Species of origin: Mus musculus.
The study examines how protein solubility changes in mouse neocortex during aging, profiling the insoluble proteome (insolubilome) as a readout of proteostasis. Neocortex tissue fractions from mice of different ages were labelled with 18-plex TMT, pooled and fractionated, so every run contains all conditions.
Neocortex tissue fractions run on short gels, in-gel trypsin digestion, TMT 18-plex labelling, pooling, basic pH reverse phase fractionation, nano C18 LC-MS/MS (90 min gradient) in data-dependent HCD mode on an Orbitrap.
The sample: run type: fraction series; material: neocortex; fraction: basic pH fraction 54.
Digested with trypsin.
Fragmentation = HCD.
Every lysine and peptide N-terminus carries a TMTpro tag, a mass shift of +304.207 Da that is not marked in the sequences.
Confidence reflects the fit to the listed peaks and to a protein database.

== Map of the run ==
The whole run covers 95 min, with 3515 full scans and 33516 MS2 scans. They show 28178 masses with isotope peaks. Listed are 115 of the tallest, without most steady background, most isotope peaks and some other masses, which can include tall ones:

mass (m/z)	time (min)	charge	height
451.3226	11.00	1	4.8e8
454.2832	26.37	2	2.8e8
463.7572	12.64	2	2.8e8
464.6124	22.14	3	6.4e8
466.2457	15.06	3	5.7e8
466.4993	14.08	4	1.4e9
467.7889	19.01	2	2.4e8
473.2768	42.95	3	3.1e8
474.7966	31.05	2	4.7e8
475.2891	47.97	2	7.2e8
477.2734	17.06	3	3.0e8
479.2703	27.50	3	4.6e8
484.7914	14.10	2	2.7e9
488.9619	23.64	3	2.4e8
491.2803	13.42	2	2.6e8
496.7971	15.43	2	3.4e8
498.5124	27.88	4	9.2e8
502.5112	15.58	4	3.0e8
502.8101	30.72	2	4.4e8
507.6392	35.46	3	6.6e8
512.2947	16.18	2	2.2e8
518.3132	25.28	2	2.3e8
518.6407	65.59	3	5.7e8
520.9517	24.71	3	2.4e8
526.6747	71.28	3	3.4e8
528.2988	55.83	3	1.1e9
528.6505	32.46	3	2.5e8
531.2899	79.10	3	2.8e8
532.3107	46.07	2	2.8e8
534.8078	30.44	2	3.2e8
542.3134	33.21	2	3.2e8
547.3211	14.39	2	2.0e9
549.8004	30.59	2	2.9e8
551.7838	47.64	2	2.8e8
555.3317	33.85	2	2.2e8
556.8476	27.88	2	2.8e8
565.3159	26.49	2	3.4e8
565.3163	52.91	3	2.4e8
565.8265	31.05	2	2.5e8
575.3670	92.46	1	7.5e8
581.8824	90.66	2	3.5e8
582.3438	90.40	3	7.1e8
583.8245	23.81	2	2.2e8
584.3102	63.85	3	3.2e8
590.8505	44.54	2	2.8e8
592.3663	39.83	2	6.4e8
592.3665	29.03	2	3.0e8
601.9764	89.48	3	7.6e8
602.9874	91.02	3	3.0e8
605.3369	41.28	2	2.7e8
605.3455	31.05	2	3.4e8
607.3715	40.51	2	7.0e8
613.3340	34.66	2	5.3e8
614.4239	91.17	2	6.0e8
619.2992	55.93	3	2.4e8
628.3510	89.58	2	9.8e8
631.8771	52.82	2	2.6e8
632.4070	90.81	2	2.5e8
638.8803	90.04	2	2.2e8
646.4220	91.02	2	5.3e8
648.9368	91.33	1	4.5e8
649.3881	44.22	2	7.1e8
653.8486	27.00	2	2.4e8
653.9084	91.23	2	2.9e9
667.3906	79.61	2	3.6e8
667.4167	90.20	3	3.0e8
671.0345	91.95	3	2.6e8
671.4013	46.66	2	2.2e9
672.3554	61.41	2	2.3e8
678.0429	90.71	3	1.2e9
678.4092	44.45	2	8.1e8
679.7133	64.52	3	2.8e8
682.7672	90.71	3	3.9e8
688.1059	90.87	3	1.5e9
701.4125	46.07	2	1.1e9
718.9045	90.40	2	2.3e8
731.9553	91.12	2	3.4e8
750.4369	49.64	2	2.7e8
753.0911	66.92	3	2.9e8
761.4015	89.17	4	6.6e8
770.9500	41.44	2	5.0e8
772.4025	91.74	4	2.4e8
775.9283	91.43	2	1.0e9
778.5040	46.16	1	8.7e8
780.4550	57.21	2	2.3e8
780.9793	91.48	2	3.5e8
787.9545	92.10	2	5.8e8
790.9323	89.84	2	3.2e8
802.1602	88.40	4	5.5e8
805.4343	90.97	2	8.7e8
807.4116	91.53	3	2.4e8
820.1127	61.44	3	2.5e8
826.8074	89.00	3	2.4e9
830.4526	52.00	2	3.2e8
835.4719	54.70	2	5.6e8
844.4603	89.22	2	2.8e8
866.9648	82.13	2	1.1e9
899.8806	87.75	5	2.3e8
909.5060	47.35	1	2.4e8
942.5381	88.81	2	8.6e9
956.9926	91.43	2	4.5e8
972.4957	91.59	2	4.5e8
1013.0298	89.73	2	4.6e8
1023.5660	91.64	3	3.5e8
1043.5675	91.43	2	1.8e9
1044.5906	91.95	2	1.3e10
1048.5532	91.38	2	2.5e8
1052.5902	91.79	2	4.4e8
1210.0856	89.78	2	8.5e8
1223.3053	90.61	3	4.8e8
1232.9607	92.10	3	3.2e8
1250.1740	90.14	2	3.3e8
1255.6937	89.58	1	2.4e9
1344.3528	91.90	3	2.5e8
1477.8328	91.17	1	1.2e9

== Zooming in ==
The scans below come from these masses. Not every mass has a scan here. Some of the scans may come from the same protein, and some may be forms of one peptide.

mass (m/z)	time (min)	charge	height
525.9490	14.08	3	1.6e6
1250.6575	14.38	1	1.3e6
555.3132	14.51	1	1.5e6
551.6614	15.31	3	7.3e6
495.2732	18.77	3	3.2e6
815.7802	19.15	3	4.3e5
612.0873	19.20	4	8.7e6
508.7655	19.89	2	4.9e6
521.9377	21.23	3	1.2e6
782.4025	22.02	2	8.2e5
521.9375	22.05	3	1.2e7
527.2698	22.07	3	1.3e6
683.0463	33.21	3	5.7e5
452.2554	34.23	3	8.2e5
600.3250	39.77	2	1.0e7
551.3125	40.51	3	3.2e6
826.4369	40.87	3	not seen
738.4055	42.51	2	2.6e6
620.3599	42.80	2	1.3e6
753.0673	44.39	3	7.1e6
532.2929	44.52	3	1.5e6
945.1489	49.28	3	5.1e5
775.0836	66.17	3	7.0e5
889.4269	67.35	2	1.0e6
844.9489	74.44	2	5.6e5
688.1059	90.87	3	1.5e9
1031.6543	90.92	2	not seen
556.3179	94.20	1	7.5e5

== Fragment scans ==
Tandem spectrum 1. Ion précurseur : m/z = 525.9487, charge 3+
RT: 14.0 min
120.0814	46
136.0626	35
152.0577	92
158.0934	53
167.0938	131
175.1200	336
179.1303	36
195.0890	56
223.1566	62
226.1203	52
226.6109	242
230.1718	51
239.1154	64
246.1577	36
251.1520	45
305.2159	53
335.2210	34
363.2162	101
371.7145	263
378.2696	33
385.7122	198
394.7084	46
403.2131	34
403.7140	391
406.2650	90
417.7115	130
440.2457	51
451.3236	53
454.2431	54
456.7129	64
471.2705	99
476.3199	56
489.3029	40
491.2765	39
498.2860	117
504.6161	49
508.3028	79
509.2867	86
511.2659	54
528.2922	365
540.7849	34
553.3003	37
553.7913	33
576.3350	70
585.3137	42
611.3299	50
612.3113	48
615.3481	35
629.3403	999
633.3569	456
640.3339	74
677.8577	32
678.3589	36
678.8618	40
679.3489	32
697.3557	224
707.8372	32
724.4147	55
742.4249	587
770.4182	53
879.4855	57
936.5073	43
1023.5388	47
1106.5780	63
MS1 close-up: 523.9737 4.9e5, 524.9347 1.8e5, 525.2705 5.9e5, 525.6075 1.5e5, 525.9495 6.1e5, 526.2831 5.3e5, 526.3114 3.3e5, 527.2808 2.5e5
Top hit: TM(ox)SGHLTGPQAR
Confidence in the match: 99%
Next best: none close
Source protein: Intersectin-1 (Itsn1, Q9Z0R4)
Peaks accounted for:
158.0934 → y1-NH3
167.0938 → int GH-CO
175.1200 → y1
195.0890 → int GH
223.1566 → int HL-CO
226.1203 → int PQ
246.1577 → y2
251.1520 → int HL
305.2159 → intact tag
371.7145 → y7(2+)
378.2696 → a1
406.2650 → b1
417.7115 → b5(2+)
440.2457 → y8(2+)
454.2431 → y4-NH3
471.2705 → y4
489.3029 → b2-CH4SO
504.6161 → precursor-CH4SO(3+)
511.2659 → y5-NH3
528.2922 → y5
553.3003 → b2
576.3350 → b3-CH4SO
611.3299 → y6-H2O
612.3113 → y6-NH3
629.3403 → y6
633.3569 → b4-CH4SO
640.3339 → b3
679.3489 → b4-H2O
697.3557 → b4
724.4147 → y7-H2O
742.4249 → y7
770.4182 → b5-CH4SO
879.4855 → y8
936.5073 → y9
1023.5388 → y10
1106.5780 → y11-CH4SO

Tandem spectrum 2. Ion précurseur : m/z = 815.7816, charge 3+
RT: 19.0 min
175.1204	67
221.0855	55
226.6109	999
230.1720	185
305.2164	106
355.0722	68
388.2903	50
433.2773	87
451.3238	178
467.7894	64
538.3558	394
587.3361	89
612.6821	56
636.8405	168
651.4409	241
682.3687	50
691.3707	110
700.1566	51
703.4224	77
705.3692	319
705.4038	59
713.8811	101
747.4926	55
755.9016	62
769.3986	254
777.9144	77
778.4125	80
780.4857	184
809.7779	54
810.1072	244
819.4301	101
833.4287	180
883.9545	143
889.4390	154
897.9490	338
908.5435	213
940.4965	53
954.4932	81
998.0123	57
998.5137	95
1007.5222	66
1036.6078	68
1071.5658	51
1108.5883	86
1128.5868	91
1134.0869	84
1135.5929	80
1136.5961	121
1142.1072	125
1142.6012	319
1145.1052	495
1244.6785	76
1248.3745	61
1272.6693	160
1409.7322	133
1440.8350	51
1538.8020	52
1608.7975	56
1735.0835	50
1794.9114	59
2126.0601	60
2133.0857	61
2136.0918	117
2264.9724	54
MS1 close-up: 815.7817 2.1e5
Top hit: QGGRGPGAASEHQQEISK
Confidence in the match: 99%
Next best: none close
Source protein: Serine/threonine-protein kinase MRCK beta (Cdc42bpb, Q7TT50)
Peaks accounted for:
305.2164 → intact tag
433.2773 → b1
451.3238 → y1
538.3558 → y2
587.3361 → y7(2+)
636.8405 → b11(2+)
651.4409 → y3
703.4224 → b4
705.3692 → b12(2+)
769.3986 → b13(2+)
780.4857 → y4
809.7779 → precursor-H2O(3+)
810.1072 → precursor-NH3(3+)
833.4287 → b14(2+)
889.4390 → b15-NH3(2+)
897.9490 → b15(2+)
908.5435 → y5
954.4932 → b16(2+)
998.0123 → b17(2+)
998.5137 → y17-NH3(2+)
1036.6078 → y6
1244.6785 → a11
1272.6693 → b11
1409.7322 → b12

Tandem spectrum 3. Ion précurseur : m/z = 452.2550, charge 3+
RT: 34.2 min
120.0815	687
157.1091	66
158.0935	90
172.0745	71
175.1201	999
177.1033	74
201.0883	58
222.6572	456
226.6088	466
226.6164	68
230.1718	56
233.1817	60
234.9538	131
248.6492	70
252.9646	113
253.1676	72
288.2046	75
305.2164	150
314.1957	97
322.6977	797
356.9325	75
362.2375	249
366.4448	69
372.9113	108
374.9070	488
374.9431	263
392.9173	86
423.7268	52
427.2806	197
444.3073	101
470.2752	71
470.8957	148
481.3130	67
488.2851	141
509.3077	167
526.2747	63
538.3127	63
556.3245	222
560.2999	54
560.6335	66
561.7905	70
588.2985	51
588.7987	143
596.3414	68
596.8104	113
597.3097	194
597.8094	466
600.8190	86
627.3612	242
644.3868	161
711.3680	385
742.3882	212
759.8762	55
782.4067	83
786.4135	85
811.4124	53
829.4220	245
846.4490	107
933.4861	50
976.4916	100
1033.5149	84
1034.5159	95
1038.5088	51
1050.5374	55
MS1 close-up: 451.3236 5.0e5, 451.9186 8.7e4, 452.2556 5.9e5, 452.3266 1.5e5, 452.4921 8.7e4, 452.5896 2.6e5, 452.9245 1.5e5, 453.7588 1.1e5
Top hit: GFSDAEIRR
Confidence in the match: 99%
Next best: none close
Source protein: Chromodomain-helicase-DNA-binding protein 1 (Chd1, P40201)
Peaks accounted for:
120.0815 → Imm-F
157.1091 → y1-H2O
158.0935 → y1-NH3
175.1201 → y1
201.0883 → int AE
222.6572 → y3(2+)
305.2164 → intact tag
314.1957 → y2-NH3
322.6977 → y5(2+)
362.2375 → b1
423.7268 → y7(2+)
427.2806 → y3-NH3
444.3073 → y3
470.2752 → int AEIR
481.3130 → a2
509.3077 → b2
556.3245 → y4-NH3
596.3414 → b3
627.3612 → y5-NH3
644.3868 → y5
711.3680 → b4
742.3882 → y6-NH3
782.4067 → b5
829.4220 → y7-NH3
846.4490 → y7
976.4916 → y8-NH3

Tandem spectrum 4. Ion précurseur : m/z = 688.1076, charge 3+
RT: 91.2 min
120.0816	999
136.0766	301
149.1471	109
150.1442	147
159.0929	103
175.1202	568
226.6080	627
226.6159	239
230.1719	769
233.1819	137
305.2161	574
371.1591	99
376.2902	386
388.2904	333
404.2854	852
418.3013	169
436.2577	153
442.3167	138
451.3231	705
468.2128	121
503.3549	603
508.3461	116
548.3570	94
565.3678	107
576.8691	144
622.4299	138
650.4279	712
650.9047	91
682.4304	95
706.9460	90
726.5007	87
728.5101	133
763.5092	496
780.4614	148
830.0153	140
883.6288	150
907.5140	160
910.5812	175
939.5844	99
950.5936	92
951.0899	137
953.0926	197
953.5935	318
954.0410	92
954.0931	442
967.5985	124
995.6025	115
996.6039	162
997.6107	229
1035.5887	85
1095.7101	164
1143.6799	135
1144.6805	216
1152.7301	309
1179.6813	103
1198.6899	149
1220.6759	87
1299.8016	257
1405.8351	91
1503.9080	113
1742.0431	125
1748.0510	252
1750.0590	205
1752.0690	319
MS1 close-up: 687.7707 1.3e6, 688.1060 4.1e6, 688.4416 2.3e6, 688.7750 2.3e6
Top hit: VVFIFGPDKK
Confidence in the match: 99%
Next best: none close
Source protein: Peroxiredoxin-6 (Prdx6, O08709)
Peaks accounted for:
120.0816 → Imm-F
305.2161 → intact tag
376.2902 → a1
404.2854 → b1
442.3167 → y2(2+)
451.3231 → y1
503.3549 → b2
548.3570 → y4(2+)
576.8691 → y5(2+)
622.4299 → a3
650.4279 → b3
682.4304 → precursor-NH3(3+)
706.9460 → y7(2+)
763.5092 → b4
830.0153 → y9(2+)
883.6288 → y2
910.5812 → b5
967.5985 → b6
1095.7101 → y4
1152.7301 → y5
1179.6813 → b8
1299.8016 → y6

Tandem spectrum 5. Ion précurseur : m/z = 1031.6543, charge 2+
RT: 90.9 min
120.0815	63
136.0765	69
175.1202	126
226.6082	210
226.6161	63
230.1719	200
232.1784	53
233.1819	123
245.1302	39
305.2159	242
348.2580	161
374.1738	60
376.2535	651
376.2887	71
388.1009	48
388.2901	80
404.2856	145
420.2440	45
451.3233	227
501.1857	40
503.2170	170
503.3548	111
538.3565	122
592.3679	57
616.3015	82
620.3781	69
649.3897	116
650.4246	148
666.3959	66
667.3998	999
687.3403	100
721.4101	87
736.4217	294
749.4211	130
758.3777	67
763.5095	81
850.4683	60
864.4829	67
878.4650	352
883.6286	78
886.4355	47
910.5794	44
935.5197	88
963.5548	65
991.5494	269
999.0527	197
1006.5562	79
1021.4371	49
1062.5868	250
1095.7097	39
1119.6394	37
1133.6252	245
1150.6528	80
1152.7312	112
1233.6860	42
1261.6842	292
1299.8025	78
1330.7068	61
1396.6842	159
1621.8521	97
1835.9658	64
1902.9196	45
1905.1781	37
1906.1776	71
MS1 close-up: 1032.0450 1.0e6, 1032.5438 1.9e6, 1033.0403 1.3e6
The same neutral mass as scan 4, at another charge and at about the same time. Shared peaks include scan 4's b3, b4, b5, y1, y2, y4, y5 and y6.
Top hit: VVFIFGPDKK
Confidence in the match: 90%
Next best: none close
Source protein: Peroxiredoxin-6 (Prdx6, O08709)
Peaks accounted for:
120.0815 → Imm-F
305.2159 → intact tag
376.2887 → a1
404.2856 → b1
451.3233 → y1
503.3548 → b2
650.4246 → b3
763.5095 → b4
883.6286 → y2
910.5794 → b5
1095.7097 → y4
1152.7312 → y5
1299.8025 → y6

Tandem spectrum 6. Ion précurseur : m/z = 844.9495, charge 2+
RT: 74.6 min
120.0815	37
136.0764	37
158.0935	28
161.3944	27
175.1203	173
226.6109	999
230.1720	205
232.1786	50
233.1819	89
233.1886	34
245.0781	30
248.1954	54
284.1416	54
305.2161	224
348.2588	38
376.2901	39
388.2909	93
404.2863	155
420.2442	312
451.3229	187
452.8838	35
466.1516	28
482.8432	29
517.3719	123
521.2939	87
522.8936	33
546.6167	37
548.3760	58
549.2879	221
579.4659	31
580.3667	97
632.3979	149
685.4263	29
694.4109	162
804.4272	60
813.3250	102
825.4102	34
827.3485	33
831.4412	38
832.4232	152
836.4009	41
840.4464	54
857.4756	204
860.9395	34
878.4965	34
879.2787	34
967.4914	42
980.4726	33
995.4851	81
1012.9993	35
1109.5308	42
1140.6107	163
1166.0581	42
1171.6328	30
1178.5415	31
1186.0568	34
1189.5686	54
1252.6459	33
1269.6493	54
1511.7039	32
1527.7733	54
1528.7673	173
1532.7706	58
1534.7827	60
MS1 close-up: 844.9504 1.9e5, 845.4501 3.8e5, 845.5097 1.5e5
Top hit: DEPWYNEK
Confidence in the match: 99%
Next best: none close
Source protein: Phospholipid-transporting ATPase IH (Atp11a, P98197)
Peaks accounted for:
136.0764 → Imm-Y
305.2161 → intact tag
420.2442 → b1
451.3229 → y1
521.2939 → a2
549.2879 → b2
580.3667 → y2
694.4109 → y3
804.4272 → a4
832.4232 → b4
840.4464 → y4-NH3
857.4756 → y4
967.4914 → a5
995.4851 → b5
1109.5308 → b6
1140.6107 → y6
1269.6493 → y7

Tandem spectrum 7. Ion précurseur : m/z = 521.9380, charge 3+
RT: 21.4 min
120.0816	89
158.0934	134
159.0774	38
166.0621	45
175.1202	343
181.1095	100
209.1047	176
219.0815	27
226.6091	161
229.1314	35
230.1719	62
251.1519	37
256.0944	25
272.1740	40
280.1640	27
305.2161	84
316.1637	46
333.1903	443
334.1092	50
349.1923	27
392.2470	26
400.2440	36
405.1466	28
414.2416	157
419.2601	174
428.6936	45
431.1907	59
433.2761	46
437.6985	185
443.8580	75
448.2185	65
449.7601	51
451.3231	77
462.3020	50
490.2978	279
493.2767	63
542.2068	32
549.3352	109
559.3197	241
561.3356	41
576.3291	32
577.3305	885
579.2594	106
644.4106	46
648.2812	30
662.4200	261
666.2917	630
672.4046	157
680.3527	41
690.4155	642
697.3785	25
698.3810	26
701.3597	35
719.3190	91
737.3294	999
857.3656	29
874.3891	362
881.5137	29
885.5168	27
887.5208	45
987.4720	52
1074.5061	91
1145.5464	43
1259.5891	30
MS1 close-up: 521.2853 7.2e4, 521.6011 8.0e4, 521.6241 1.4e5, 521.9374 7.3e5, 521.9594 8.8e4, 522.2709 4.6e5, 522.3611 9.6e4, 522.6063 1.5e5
Top hit: NASIHASMDSAR
Confidence in the match: 99%
Next best: none close
Source protein: Phospholipid phosphatase-related protein type 4 (Plppr4, Q7TME0)
Peaks accounted for:
158.0934 → y1-NH3
159.0774 → int AS
175.1202 → y1
181.1095 → int HA-CO
209.1047 → int HA
219.0815 → int SM
229.1314 → y2-NH3
251.1519 → int IH
305.2161 → intact tag
316.1637 → y3-NH3
333.1903 → y3
334.1092 → int SMD
405.1466 → int ASMD
414.2416 → b5(2+)
419.2601 → b1
428.6936 → y8-H2O(2+)
431.1907 → y4-NH3
437.6985 → y8(2+)
448.2185 → y4
449.7601 → b6(2+)
462.3020 → a2
490.2978 → b2
493.2767 → b7(2+)
549.3352 → a3
559.3197 → b3-H2O
577.3305 → b3
579.2594 → y5
648.2812 → y6-H2O
662.4200 → a4
666.2917 → y6
672.4046 → b4-H2O
690.4155 → b4
719.3190 → y7-H2O
737.3294 → y7
857.3656 → y8-NH3
874.3891 → y8
987.4720 → y9
1074.5061 → y10
1145.5464 → y11

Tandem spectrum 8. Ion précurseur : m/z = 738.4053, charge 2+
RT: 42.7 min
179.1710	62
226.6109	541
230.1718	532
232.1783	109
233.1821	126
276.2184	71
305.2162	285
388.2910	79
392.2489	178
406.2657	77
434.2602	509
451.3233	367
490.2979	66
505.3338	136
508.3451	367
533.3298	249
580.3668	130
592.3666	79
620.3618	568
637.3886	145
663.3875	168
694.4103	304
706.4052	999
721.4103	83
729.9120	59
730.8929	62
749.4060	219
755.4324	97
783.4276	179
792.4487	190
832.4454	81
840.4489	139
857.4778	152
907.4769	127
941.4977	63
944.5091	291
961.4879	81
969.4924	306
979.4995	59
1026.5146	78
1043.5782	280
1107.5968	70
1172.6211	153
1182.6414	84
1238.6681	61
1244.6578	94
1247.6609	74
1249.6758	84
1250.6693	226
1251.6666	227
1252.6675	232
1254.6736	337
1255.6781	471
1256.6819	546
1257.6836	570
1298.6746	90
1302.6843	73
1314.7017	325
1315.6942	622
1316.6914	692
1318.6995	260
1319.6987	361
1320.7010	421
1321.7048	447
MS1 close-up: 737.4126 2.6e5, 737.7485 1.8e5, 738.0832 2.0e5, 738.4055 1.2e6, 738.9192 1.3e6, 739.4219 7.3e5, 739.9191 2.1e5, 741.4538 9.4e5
Top hit: SLDEM(ox)EK
Confidence in the match: 90%
Next best: none close
Source protein: Splicing factor, proline- and glutamine-rich (Sfpq, Q8VIJ6)
Peaks accounted for:
305.2162 → intact tag
392.2489 → b1
451.3233 → y1
505.3338 → b2
580.3668 → y2
592.3666 → a3
620.3618 → b3
706.4052 → precursor-CH4SO(2+)
721.4103 → a4
749.4060 → b4
792.4487 → y4-CH4SO
832.4454 → b5-CH4SO
907.4769 → y5-CH4SO
961.4879 → b6-CH4SO

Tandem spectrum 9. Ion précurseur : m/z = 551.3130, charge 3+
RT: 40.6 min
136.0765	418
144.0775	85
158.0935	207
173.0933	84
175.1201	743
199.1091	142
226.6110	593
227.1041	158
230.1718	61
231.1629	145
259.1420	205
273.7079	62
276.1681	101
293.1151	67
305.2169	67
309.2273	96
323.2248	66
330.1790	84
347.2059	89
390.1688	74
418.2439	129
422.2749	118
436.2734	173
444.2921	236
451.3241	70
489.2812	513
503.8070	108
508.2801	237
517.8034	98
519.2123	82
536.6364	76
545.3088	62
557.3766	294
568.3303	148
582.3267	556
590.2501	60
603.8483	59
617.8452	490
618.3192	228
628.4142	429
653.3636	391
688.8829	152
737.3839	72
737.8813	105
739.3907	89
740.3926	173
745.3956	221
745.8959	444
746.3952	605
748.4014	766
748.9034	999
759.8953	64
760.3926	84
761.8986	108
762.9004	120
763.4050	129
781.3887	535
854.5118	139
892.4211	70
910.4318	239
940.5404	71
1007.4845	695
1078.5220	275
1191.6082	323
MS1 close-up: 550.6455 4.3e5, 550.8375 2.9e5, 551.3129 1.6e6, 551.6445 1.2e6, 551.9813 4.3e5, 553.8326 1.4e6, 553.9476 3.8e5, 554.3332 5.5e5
Top hit: RLAPEYEAAATR
Confidence in the match: 99%
Next best: none close
Source protein: Protein disulfide-isomerase A3 (Pdia3, P27773)
Peaks accounted for:
136.0765 → Imm-Y
158.0935 → y1-NH3
173.0933 → int AT
175.1201 → y1
199.1091 → int PE-CO
227.1041 → int PE
231.1629 → b1(2+)
259.1420 → y2-NH3
276.1681 → y2
293.1151 → int EY
305.2169 → intact tag
323.2248 → b3(2+)
330.1790 → y3-NH3
347.2059 → y3
390.1688 → int PEY
418.2439 → y4
436.2734 → b5(2+)
489.2812 → y5
517.8034 → b6(2+)
519.2123 → int PEYE
545.3088 → precursor-H2O(3+)
557.3766 → b2-NH3
582.3267 → b7(2+)
590.2501 → int PEYEA
617.8452 → b8(2+)
618.3192 → y6
628.4142 → b3-NH3
653.3636 → b9(2+)
688.8829 → b10(2+)
781.3887 → y7
854.5118 → b5-NH3
892.4211 → y8-H2O
910.4318 → y8
1007.4845 → y9
1078.5220 → y10
1191.6082 → y11

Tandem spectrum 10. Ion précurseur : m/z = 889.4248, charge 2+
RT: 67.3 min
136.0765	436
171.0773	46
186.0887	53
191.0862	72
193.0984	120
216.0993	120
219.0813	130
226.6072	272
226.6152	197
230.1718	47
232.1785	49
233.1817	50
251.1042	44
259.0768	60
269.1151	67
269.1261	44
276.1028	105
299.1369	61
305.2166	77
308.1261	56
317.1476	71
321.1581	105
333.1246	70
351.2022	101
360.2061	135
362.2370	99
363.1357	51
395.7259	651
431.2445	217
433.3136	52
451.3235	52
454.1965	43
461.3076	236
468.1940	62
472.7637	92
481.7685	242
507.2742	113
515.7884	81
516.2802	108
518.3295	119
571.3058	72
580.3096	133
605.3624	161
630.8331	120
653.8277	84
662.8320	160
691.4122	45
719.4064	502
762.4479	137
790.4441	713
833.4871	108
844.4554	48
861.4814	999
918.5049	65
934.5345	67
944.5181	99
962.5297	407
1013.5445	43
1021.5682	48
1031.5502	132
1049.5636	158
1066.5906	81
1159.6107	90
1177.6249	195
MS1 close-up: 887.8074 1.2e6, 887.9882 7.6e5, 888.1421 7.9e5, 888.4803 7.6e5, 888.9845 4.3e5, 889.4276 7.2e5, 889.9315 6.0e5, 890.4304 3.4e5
Top hit: GVGSNAATSQM(ox)AGGYS
Confidence in the match: 99%
Next best: none close
Source protein: Plasmolipin (Pllp, Q9DCU2)
Peaks accounted for:
136.0765 → Imm-Y
186.0887 → int NA
191.0862 → int M(ox)A-CO
216.0993 → int SQ
219.0813 → int M(ox)A
251.1042 → y2-H2O
269.1151 → y2
276.1028 → int QM(ox)
299.1369 → int TSQ-H2O
305.2166 → intact tag
308.1261 → y3-H2O
317.1476 → int TSQ
333.1246 → int M(ox)AGG
362.2370 → b1
363.1357 → int SQM(ox)
433.3136 → a2
454.1965 → y5
461.3076 → b2
518.3295 → b3
605.3624 → b4
691.4122 → a5
719.4064 → b5
762.4479 → a6
790.4441 → b6
833.4871 → a7
844.4554 → b7-NH3
861.4814 → b7
934.5345 → a8
944.5181 → b8-H2O
962.5297 → b8
1021.5682 → a9
1031.5502 → b9-H2O
1049.5636 → b9
1159.6107 → b10-H2O
1177.6249 → b10

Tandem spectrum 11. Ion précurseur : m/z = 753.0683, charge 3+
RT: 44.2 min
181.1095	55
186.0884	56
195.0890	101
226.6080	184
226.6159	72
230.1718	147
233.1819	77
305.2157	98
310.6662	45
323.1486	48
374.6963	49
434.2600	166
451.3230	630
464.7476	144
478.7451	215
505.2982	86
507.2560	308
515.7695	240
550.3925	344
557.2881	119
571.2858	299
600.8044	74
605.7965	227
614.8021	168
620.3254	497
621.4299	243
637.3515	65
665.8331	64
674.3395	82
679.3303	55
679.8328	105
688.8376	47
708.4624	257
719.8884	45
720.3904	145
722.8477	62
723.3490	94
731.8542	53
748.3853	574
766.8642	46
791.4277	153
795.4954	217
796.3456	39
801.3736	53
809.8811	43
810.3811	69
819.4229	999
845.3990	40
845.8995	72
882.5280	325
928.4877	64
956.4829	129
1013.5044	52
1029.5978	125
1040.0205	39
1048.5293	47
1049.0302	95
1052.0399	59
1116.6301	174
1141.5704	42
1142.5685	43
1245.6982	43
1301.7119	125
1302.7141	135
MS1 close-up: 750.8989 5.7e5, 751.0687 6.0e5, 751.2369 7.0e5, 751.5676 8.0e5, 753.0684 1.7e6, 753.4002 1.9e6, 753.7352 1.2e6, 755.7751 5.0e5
Top hit: EADQAHGQSFSSSAVK
Confidence in the match: 99%
Next best: none close
Source protein: Transmembrane protein 201 (Tmem201, A2A8U2)
Peaks accounted for:
186.0884 → int GQ
195.0890 → int HG
305.2157 → intact tag
323.1486 → int HGQ
434.2600 → b1
451.3230 → y1
478.7451 → b6(2+)
505.2982 → b2
507.2560 → b7(2+)
550.3925 → y2
571.2858 → b8(2+)
605.7965 → b9-H2O(2+)
614.8021 → b9(2+)
620.3254 → b3
621.4299 → y3
679.3303 → b10-H2O(2+)
708.4624 → y4
719.8884 → y11(2+)
720.3904 → a4
722.8477 → b11-H2O(2+)
723.3490 → b11-H2O(2+) isotope
731.8542 → b11(2+)
748.3853 → b4
791.4277 → a5
795.4954 → y5
809.8811 → b13-H2O(2+)
810.3811 → b13-H2O(2+) isotope
819.4229 → b5
845.3990 → b14-H2O(2+)
845.8995 → b14-NH3(2+)
882.5280 → y6
928.4877 → a6
956.4829 → b6
1013.5044 → b7
1029.5978 → y7
1116.6301 → y8
1141.5704 → b8
1142.5685 → b8 isotope
1301.7119 → y10
1302.7141 → y10 isotope

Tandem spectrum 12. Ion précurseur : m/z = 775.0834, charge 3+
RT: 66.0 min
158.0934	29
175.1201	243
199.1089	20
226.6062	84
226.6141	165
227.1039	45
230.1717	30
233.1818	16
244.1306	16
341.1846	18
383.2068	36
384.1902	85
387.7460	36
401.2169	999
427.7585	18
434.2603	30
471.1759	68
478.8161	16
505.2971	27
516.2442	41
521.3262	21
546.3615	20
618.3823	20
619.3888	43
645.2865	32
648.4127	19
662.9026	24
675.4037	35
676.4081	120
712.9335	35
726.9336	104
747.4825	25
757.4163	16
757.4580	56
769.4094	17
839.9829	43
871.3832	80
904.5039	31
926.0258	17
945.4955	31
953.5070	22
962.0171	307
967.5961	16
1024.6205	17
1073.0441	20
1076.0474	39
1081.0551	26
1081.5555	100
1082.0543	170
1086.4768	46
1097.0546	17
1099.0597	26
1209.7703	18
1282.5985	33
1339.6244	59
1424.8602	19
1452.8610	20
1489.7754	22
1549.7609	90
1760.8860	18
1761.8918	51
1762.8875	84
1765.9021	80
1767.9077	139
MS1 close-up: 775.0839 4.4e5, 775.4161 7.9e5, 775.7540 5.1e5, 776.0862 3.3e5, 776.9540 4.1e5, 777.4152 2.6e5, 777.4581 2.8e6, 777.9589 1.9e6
Top hit: EALRPIGPVSQPEEDPER
Confidence in the match: 99%
Next best: none close
Source protein: Zinc finger protein 512B (Zfp512b, B7ZCR6)
Peaks accounted for:
158.0934 → y1-NH3
175.1201 → y1
199.1089 → int PE-CO
227.1039 → int PE
341.1846 → int GPVS
383.2068 → y3-H2O
384.1902 → y3-NH3
387.7460 → b4(2+)
401.2169 → y3
427.7585 → b5-NH3(2+)
434.2603 → b1
471.1759 → int PEED
505.2971 → b2
516.2442 → y4
521.3262 → b7(2+)
618.3823 → b3
619.3888 → b9(2+)
645.2865 → y5
662.9026 → b10(2+)
726.9336 → b11(2+)
757.4580 → b4-NH3
769.4094 → precursor-NH3(3+)
839.9829 → b13(2+)
871.3832 → y7
904.5039 → b14(2+)
945.4955 → y17(2+)
953.5070 → b15-NH3(2+)
962.0171 → b15(2+)
967.5961 → b6-NH3
1024.6205 → b7-NH3
1086.4768 → y9
1282.5985 → y11
1339.6244 → y12
1424.8602 → a11
1452.8610 → b11
1549.7609 → y14

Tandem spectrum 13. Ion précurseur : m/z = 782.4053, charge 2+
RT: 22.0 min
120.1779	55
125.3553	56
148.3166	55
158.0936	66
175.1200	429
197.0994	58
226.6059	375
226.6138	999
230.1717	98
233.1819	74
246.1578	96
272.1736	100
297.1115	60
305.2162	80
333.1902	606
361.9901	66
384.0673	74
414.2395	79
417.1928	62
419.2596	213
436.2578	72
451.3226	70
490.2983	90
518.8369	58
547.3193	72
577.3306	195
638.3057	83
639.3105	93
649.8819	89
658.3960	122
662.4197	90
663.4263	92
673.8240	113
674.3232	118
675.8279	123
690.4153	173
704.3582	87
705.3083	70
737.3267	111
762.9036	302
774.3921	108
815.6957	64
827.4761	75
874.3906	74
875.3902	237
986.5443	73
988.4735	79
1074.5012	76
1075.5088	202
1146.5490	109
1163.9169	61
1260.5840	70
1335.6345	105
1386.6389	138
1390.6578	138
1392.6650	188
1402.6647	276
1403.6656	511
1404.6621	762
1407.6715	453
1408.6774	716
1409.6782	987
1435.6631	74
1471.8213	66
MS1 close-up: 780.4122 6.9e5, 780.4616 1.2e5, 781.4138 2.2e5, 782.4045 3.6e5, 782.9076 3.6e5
The same neutral mass as scan 7, at another charge. Shared peaks include that scan's b2, b3, b4, y1, y3, y7, y8 and y10.
Top hit: NASIHASMDSAR
Confidence in the match: 99%
Next best: none close
Source protein: Phospholipid phosphatase-related protein type 4 (Plppr4, Q7TME0)
Peaks accounted for:
158.0936 → y1-NH3
175.1200 → y1
246.1578 → y2
305.2162 → intact tag
333.1902 → y3
419.2596 → b1
490.2983 → b2
577.3306 → b3
662.4197 → a4
690.4153 → b4
737.3267 → y7
827.4761 → b5
874.3906 → y8
1074.5012 → y10

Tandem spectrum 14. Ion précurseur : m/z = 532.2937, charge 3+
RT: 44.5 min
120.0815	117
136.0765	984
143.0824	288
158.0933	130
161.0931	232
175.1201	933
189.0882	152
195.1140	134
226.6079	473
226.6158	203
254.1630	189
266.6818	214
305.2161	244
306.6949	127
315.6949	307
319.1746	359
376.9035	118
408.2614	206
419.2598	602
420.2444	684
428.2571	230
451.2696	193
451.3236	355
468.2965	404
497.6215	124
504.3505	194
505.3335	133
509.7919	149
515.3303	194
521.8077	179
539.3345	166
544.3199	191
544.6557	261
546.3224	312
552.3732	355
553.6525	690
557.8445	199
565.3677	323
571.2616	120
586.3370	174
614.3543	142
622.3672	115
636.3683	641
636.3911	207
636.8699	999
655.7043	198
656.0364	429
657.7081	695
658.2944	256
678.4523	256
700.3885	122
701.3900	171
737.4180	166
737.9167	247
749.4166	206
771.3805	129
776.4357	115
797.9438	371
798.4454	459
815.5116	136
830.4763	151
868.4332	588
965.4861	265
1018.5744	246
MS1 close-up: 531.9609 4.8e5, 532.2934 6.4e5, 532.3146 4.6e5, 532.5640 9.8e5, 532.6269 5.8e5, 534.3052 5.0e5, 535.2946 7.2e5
Top hit: DLPPPISHDGSR
Confidence in the match: 99%
Next best: none close
Source protein: Synaptotagmin-17 (Syt17, Q920M7)
Peaks accounted for:
158.0933 → y1-NH3
175.1201 → y1
305.2161 → intact tag
319.1746 → y3
420.2444 → b1
505.3335 → a2
571.2616 → y5
658.2944 → y6
771.3805 → y7
868.4332 → y8
965.4861 → y9

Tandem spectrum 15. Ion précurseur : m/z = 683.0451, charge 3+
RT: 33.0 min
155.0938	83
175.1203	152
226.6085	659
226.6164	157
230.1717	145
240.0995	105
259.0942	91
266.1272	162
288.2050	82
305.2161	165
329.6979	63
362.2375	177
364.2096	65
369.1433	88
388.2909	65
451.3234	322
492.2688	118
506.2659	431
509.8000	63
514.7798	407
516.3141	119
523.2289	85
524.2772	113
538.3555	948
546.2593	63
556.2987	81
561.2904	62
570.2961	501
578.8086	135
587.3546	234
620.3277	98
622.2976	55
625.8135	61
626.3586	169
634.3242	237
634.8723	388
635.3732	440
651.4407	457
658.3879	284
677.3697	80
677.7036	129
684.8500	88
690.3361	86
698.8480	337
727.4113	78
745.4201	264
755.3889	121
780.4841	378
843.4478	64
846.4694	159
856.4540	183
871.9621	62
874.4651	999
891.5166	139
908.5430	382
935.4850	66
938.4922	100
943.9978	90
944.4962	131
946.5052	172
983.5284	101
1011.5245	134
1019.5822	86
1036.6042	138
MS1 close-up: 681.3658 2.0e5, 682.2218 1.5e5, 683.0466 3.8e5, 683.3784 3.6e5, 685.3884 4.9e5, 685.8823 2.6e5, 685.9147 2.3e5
Against scan 2, this peptide measures about 398.21 Da lighter. The peaks in common include scan 2's y1, y2, y3, y4, y5 and y6. Shifted by that mass, divided by the ion's charge: that scan's b11 to 874.4651 (b7 here), b12 to 1011.5245 (b8 here), b12(2+) to 506.2659 (b8(2+) here), b13(2+) to 570.2961 (b9(2+) here), b14(2+) to 634.3242 (b10(2+) here).
Top hit: GPGAASEHQQEISK
Confidence in the match: 99%
Next best: none close
Source protein: Serine/threonine-protein kinase MRCK beta (Cdc42bpb, Q7TT50)
Peaks accounted for:
266.1272 → int HQ
305.2161 → intact tag
362.2375 → b1
451.3234 → y1
506.2659 → b8(2+)
509.8000 → y6-H2O(2+)
516.3141 → b3
523.2289 → int EHQQ
538.3555 → y2
561.2904 → b9-H2O(2+)
570.2961 → b9(2+)
587.3546 → b4
625.8135 → b10-NH3(2+)
634.3242 → b10(2+)
651.4407 → y3
658.3879 → b5
677.3697 → precursor-NH3(3+)
677.7036 → precursor-NH3(3+) isotope
690.3361 → b11-NH3(2+)
698.8480 → b11(2+)
727.4113 → b6-H2O
745.4201 → b6
755.3889 → b12(2+)
780.4841 → y4
843.4478 → y13(2+)
846.4694 → a7
856.4540 → b7-H2O
874.4651 → b7
891.5166 → y5-NH3
908.5430 → y5
983.5284 → a8
1011.5245 → b8
1019.5822 → y6-NH3
1036.6042 → y6

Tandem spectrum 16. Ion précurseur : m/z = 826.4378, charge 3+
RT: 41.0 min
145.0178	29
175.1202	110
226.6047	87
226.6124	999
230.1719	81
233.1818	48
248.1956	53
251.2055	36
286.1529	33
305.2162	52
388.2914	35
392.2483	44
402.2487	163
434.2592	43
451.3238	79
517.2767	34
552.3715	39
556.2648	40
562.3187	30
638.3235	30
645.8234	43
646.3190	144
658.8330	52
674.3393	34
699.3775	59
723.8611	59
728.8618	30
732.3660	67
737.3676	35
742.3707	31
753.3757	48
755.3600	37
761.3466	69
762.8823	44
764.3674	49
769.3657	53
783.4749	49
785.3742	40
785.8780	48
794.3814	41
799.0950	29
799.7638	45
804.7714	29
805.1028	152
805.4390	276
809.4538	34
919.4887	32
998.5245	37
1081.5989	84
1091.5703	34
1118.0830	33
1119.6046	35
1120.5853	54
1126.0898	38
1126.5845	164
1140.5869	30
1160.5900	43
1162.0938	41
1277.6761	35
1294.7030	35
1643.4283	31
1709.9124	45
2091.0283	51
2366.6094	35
Top hit: SM(ox)TQSNTLTKDEDVQR
Confidence in the match: 99%
Next best: none close
Source protein: Serine/threonine-protein kinase MRCK beta (Cdc42bpb, Q7TT50)
Peaks accounted for:
175.1202 → y1
286.1529 → y2-NH3
305.2162 → intact tag
392.2483 → b1
402.2487 → y3
517.2767 → y4
646.3190 → y5
761.3466 → y6
805.1028 → precursor-CH4SO(3+)
805.4390 → precursor-CH4SO(3+) isotope
919.4887 → y13(2+)
1119.6046 → b8-CH4SO
1277.6761 → y8-NH3
1294.7030 → y8
1709.9124 → y12

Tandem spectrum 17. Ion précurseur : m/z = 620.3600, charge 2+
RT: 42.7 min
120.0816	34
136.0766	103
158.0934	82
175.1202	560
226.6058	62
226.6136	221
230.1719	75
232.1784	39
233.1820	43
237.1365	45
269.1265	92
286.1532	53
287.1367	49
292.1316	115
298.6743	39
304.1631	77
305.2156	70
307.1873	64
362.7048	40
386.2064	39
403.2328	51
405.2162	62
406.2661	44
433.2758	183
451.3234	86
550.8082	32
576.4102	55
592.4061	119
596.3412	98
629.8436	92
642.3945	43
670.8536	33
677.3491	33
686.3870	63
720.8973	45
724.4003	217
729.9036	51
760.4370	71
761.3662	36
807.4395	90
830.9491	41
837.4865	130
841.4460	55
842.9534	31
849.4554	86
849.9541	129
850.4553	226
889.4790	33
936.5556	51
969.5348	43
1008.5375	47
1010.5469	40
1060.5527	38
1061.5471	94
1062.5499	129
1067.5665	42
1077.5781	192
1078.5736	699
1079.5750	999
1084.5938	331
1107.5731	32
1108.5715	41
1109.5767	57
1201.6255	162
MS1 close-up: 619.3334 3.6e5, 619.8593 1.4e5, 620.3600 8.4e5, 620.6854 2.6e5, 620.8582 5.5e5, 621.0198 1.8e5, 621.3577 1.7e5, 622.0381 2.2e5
Top hit: QYQIVER
Confidence in the match: 99%
Next best: none close
Source protein: Chromodomain-helicase-DNA-binding protein 1 (Chd1, P40201) (or a close relative)
Peaks accounted for:
136.0766 → Imm-Y
158.0934 → y1-NH3
175.1202 → y1
286.1532 → y2-H2O
287.1367 → y2-NH3
304.1631 → y2
305.2156 → intact tag
386.2064 → y3-NH3
403.2328 → y3
405.2162 → int YQI
433.2758 → b1
596.3412 → b2
724.4003 → b3
807.4395 → y6
837.4865 → b4
936.5556 → b5

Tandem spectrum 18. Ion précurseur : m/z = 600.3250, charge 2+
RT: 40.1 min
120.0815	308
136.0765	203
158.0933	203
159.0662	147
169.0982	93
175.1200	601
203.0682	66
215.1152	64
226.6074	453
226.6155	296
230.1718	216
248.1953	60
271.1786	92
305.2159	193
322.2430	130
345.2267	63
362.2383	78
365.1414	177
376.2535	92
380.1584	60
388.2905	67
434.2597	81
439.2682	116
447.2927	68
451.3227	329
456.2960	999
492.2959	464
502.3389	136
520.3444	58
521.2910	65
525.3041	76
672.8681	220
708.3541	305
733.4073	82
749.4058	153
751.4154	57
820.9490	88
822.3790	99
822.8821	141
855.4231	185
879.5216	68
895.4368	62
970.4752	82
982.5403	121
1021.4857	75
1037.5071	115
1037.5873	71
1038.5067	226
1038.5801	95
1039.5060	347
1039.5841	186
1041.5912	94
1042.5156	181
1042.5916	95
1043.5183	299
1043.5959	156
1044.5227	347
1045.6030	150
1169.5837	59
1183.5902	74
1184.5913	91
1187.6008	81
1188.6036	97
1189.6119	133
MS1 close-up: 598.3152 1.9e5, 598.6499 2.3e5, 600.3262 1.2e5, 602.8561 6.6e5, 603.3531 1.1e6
Top hit: SSNDFIGR
Confidence in the match: 90%
Next best: none close
Source protein: Synaptotagmin-17 (Syt17, Q920M7)
Peaks accounted for:
120.0815 → Imm-F
158.0933 → y1-NH3
175.1200 → y1
215.1152 → y2-NH3
305.2159 → intact tag
345.2267 → y3
492.2959 → y4
708.3541 → b4
855.4231 → b5

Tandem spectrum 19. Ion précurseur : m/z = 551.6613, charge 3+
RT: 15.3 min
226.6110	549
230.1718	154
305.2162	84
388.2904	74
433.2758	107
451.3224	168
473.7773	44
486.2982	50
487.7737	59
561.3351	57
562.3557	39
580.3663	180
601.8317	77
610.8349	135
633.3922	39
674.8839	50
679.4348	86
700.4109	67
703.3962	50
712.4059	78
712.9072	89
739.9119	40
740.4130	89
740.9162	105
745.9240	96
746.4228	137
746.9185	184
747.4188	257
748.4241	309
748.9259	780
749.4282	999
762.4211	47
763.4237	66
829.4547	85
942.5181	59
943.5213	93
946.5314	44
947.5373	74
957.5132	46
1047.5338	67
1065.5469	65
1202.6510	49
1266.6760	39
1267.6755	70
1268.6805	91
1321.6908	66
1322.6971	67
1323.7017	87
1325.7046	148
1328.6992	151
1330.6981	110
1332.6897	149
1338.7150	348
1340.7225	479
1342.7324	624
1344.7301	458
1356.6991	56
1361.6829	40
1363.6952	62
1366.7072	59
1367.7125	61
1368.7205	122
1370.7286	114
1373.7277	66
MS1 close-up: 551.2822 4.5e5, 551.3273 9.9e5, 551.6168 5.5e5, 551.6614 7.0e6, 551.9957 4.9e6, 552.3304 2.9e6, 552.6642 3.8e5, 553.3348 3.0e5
Top hit: QQREQVEK
Confidence in the match: 90%
Next best: none close
Source protein: Splicing factor, proline- and glutamine-rich (Sfpq, Q8VIJ6)
Peaks accounted for:
305.2162 → intact tag
433.2758 → b1
451.3224 → y1
487.7737 → b5(2+)
561.3351 → b2
562.3557 → y2-H2O
580.3663 → y2
601.8317 → b7(2+)
679.4348 → y3
700.4109 → b3-NH3
829.4547 → b4-NH3
957.5132 → b5-NH3
1202.6510 → b7

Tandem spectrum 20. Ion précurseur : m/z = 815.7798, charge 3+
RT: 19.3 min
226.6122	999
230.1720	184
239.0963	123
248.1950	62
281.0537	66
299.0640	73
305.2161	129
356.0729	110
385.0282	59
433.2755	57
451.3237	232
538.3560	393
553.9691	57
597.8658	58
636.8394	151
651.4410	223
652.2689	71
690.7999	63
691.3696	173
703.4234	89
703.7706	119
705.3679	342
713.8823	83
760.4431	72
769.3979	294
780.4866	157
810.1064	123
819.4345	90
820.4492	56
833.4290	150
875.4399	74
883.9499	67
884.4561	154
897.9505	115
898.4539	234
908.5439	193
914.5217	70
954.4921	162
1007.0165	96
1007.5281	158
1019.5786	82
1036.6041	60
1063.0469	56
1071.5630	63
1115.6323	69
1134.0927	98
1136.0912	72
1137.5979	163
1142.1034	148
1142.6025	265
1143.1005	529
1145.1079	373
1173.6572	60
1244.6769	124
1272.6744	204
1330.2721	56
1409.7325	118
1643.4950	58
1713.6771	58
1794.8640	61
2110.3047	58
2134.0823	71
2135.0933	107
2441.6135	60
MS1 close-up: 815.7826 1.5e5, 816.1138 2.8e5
The same precursor as scan 2 and at about the same time. The peaks in common include scan 2's b15(2+), b16(2+), y1, y2, y3, y4, y5 and y6.
Top hit: QGGRGPGAASEHQQEISK
Confidence in the match: 99%
Next best: none close
Source protein: Serine/threonine-protein kinase MRCK beta (Cdc42bpb, Q7TT50)
Peaks accounted for:
305.2161 → intact tag
433.2755 → b1
451.3237 → y1
538.3560 → y2
636.8394 → b11(2+)
651.4410 → y3
703.4234 → b4
705.3679 → b12(2+)
760.4431 → b5
769.3979 → b13(2+)
780.4866 → y4
810.1064 → precursor-NH3(3+)
833.4290 → b14(2+)
897.9505 → b15(2+)
898.4539 → b15(2+) isotope
908.5439 → y5
914.5217 → b7
954.4921 → b16(2+)
1019.5786 → y6-NH3
1036.6041 → y6
1173.6572 → y7
1244.6769 → a11
1272.6744 → b11
1409.7325 → b12

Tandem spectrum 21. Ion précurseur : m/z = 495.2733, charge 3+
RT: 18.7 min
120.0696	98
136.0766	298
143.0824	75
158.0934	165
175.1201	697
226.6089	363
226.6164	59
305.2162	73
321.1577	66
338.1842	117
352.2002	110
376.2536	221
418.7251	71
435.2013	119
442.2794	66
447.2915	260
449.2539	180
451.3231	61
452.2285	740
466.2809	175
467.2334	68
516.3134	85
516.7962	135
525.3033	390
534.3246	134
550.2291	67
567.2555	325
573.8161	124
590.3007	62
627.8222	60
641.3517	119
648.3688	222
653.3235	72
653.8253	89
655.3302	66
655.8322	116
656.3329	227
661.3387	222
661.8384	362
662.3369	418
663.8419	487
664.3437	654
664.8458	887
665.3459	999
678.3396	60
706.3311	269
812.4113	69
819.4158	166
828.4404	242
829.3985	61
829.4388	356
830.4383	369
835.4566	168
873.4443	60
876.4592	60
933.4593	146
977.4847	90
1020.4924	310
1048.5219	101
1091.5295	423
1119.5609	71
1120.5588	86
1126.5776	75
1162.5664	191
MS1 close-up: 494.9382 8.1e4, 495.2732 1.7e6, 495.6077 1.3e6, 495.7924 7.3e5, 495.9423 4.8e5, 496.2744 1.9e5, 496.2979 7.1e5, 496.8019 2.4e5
Top hit: AASNLRDNYR
Confidence in the match: 99%
Next best: none close
Source protein: Protein disulfide-isomerase A3 (Pdia3, P27773)
Peaks accounted for:
136.0766 → Imm-Y
158.0934 → y1-NH3
175.1201 → y1
226.6164 → y3(2+)
305.2162 → intact tag
321.1577 → y2-NH3
338.1842 → y2
376.2536 → b1
418.7251 → y6(2+)
435.2013 → y3-NH3
447.2915 → b2
452.2285 → y3
467.2334 → y7-NH3(2+)
516.3134 → b3-H2O
516.7962 → b7(2+)
534.3246 → b3
550.2291 → y4-NH3
567.2555 → y4
573.8161 → b8(2+)
648.3688 → b4
706.3311 → y5-NH3
819.4158 → y6-NH3
933.4593 → y7-NH3
1020.4924 → y8-NH3
1091.5295 → y9-NH3

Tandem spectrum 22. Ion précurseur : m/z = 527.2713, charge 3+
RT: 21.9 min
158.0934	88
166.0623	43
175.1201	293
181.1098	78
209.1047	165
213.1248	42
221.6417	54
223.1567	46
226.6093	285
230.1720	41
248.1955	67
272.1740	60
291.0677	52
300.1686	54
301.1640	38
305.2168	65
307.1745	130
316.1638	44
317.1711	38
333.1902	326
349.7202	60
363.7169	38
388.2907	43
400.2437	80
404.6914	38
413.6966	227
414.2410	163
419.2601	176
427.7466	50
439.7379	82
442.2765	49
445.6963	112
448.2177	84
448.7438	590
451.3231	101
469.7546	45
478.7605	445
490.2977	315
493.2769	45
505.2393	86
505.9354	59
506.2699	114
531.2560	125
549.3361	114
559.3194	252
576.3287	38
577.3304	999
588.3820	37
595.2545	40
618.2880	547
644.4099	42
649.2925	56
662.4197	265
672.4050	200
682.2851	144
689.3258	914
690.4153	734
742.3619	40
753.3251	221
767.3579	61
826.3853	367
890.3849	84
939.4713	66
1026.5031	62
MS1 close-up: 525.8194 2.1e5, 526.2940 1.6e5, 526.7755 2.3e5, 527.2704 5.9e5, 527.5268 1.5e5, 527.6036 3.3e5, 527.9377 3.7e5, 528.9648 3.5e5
Compared with scan 13, this peptide measures about 16.00 Da heavier. The peaks in common include that scan's b1, b2, b3, b4, y1 and y3. Moved by the same mass: that scan's y7 to 753.3251, y8 to 890.3849.
Top hit: NASIHASM(ox)DSAR
Confidence in the match: 99%
Next best: none close
Source protein: Phospholipid phosphatase-related protein type 4 (Plppr4, Q7TME0)
Peaks accounted for:
158.0934 → y1-NH3
175.1201 → y1
181.1098 → int HA-CO
209.1047 → int HA
305.2168 → intact tag
316.1638 → y3-NH3
333.1902 → y3
413.6966 → y8-CH4SO(2+)
414.2410 → b5(2+)
419.2601 → b1
445.6963 → y8(2+)
448.2177 → y4
490.2977 → b2
493.2769 → b7(2+)
505.9354 → precursor-CH4SO(3+)
531.2560 → y5-CH4SO
549.3361 → a3
559.3194 → b3-H2O
577.3304 → b3
595.2545 → y5
618.2880 → y6-CH4SO
662.4197 → a4
672.4050 → b4-H2O
682.2851 → y6
689.3258 → y7-CH4SO
690.4153 → b4
753.3251 → y7
826.3853 → y8-CH4SO
890.3849 → y8
939.4713 → y9-CH4SO
1026.5031 → y10-CH4SO

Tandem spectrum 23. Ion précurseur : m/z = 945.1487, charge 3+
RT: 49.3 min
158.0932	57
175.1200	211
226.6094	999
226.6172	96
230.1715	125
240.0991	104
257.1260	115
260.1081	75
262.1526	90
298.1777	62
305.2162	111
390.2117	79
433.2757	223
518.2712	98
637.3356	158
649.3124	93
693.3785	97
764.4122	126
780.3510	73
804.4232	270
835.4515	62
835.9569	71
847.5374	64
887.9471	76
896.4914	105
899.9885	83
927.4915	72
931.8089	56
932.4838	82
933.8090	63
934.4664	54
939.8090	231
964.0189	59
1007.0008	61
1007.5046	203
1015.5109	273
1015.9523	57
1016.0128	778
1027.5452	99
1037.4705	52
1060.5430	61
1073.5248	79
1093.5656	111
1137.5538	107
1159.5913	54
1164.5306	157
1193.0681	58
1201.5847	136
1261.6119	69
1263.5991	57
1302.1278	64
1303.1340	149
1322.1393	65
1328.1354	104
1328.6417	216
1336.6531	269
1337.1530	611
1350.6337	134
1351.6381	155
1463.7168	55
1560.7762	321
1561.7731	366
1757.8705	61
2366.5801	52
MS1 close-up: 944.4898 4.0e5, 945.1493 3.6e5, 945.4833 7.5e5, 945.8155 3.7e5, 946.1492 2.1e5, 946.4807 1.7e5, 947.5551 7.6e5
Top hit: QQQDQQGRPLSVQQQMMQQSR
Confidence in the match: 99%
Next best: none close
Source protein: Trinucleotide repeat-containing gene 6A protein (Tnrc6a, Q3UHK8)
Peaks accounted for:
158.0932 → y1-NH3
175.1200 → y1
262.1526 → y2
298.1777 → int PLS
305.2162 → intact tag
390.2117 → y3
433.2757 → b1
518.2712 → y4
637.3356 → b8(2+)
649.3124 → y5
780.3510 → y6
804.4232 → b4
835.4515 → b12(2+)
835.9569 → b12(2+) isotope
932.4838 → b5
1007.0008 → y17-NH3(2+)
1015.5109 → y17(2+)
1027.5452 → b15(2+)
1060.5430 → b6
1164.5306 → y9
1263.5991 → y10
1350.6337 → y11
1351.6381 → y11 isotope
1463.7168 → y12
1560.7762 → y13
1561.7731 → y13 isotope

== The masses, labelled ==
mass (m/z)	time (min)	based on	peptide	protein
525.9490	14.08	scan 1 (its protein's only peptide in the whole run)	TM(ox)SGHLTGPQAR	Itsn1 (rests on one peptide)
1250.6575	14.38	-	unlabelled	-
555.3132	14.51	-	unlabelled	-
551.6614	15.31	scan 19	QQREQVEK	Sfpq
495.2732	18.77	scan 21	AASNLRDNYR	Pdia3
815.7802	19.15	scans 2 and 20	QGGRGPGAASEHQQEISK	Cdc42bpb
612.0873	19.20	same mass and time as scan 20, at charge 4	QGGRGPGAASEHQQEISK	Cdc42bpb
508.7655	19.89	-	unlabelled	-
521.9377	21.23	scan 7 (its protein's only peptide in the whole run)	NASIHASMDSAR	Plppr4 (rests on one peptide)
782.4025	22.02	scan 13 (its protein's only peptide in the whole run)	NASIHASMDSAR	Plppr4 (rests on one peptide)
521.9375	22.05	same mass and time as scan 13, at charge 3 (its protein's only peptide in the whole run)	NASIHASMDSAR	Plppr4 (rests on one peptide)
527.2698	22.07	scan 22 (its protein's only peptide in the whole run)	NASIHASM(ox)DSAR	Plppr4 (rests on one peptide)
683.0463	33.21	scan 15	GPGAASEHQQEISK	Cdc42bpb
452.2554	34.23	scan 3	GFSDAEIRR	Chd1
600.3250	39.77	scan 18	SSNDFIGR	Syt17
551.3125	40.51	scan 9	RLAPEYEAAATR	Pdia3
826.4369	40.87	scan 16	SM(ox)TQSNTLTKDEDVQR	Cdc42bpb
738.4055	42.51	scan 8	SLDEM(ox)EK	Sfpq
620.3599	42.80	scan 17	QYQIVER	Chd1 (or a close relative)
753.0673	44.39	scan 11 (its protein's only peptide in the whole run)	EADQAHGQSFSSSAVK	Tmem201 (rests on one peptide)
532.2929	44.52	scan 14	DLPPPISHDGSR	Syt17
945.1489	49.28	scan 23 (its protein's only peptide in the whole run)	QQQDQQGRPLSVQQQMMQQSR	Tnrc6a (rests on one peptide)
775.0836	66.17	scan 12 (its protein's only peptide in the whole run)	EALRPIGPVSQPEEDPER	Zfp512b (rests on one peptide)
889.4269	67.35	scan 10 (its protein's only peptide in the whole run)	GVGSNAATSQM(ox)AGGYS	Pllp (rests on one peptide)
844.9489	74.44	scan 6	DEPWYNEK	Atp11a
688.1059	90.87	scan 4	VVFIFGPDKK	Prdx6
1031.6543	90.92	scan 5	VVFIFGPDKK	Prdx6
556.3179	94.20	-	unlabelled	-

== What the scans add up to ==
- Scans 2, 15, 16 and 20: 3 peptides of Serine/threonine-protein kinase MRCK beta (Cdc42bpb, Q7TT50). These scans cover residues 417-432 and 668-685 of its 1713 residues.
- Scans 3 and 17: 2 peptides of Chromodomain-helicase-DNA-binding protein 1 (Chd1, P40201). These scans cover residues 385-391 and 1123-1131 of its 1711 residues. 1 of the peptides could also come from a close relative.
- Scans 8 and 19: 2 peptides of Splicing factor, proline- and glutamine-rich (Sfpq, Q8VIJ6). These scans cover residues 488-502 of its 699 residues.
- Scans 9 and 21: 2 peptides of Protein disulfide-isomerase A3 (Pdia3, P27773). These scans cover residues 62-73 and 174-183 of its 505 residues.
- Scans 14 and 18: 2 peptides of Synaptotagmin-17 (Syt17, Q920M7). These scans cover residues 206-217 and 413-420 of its 470 residues.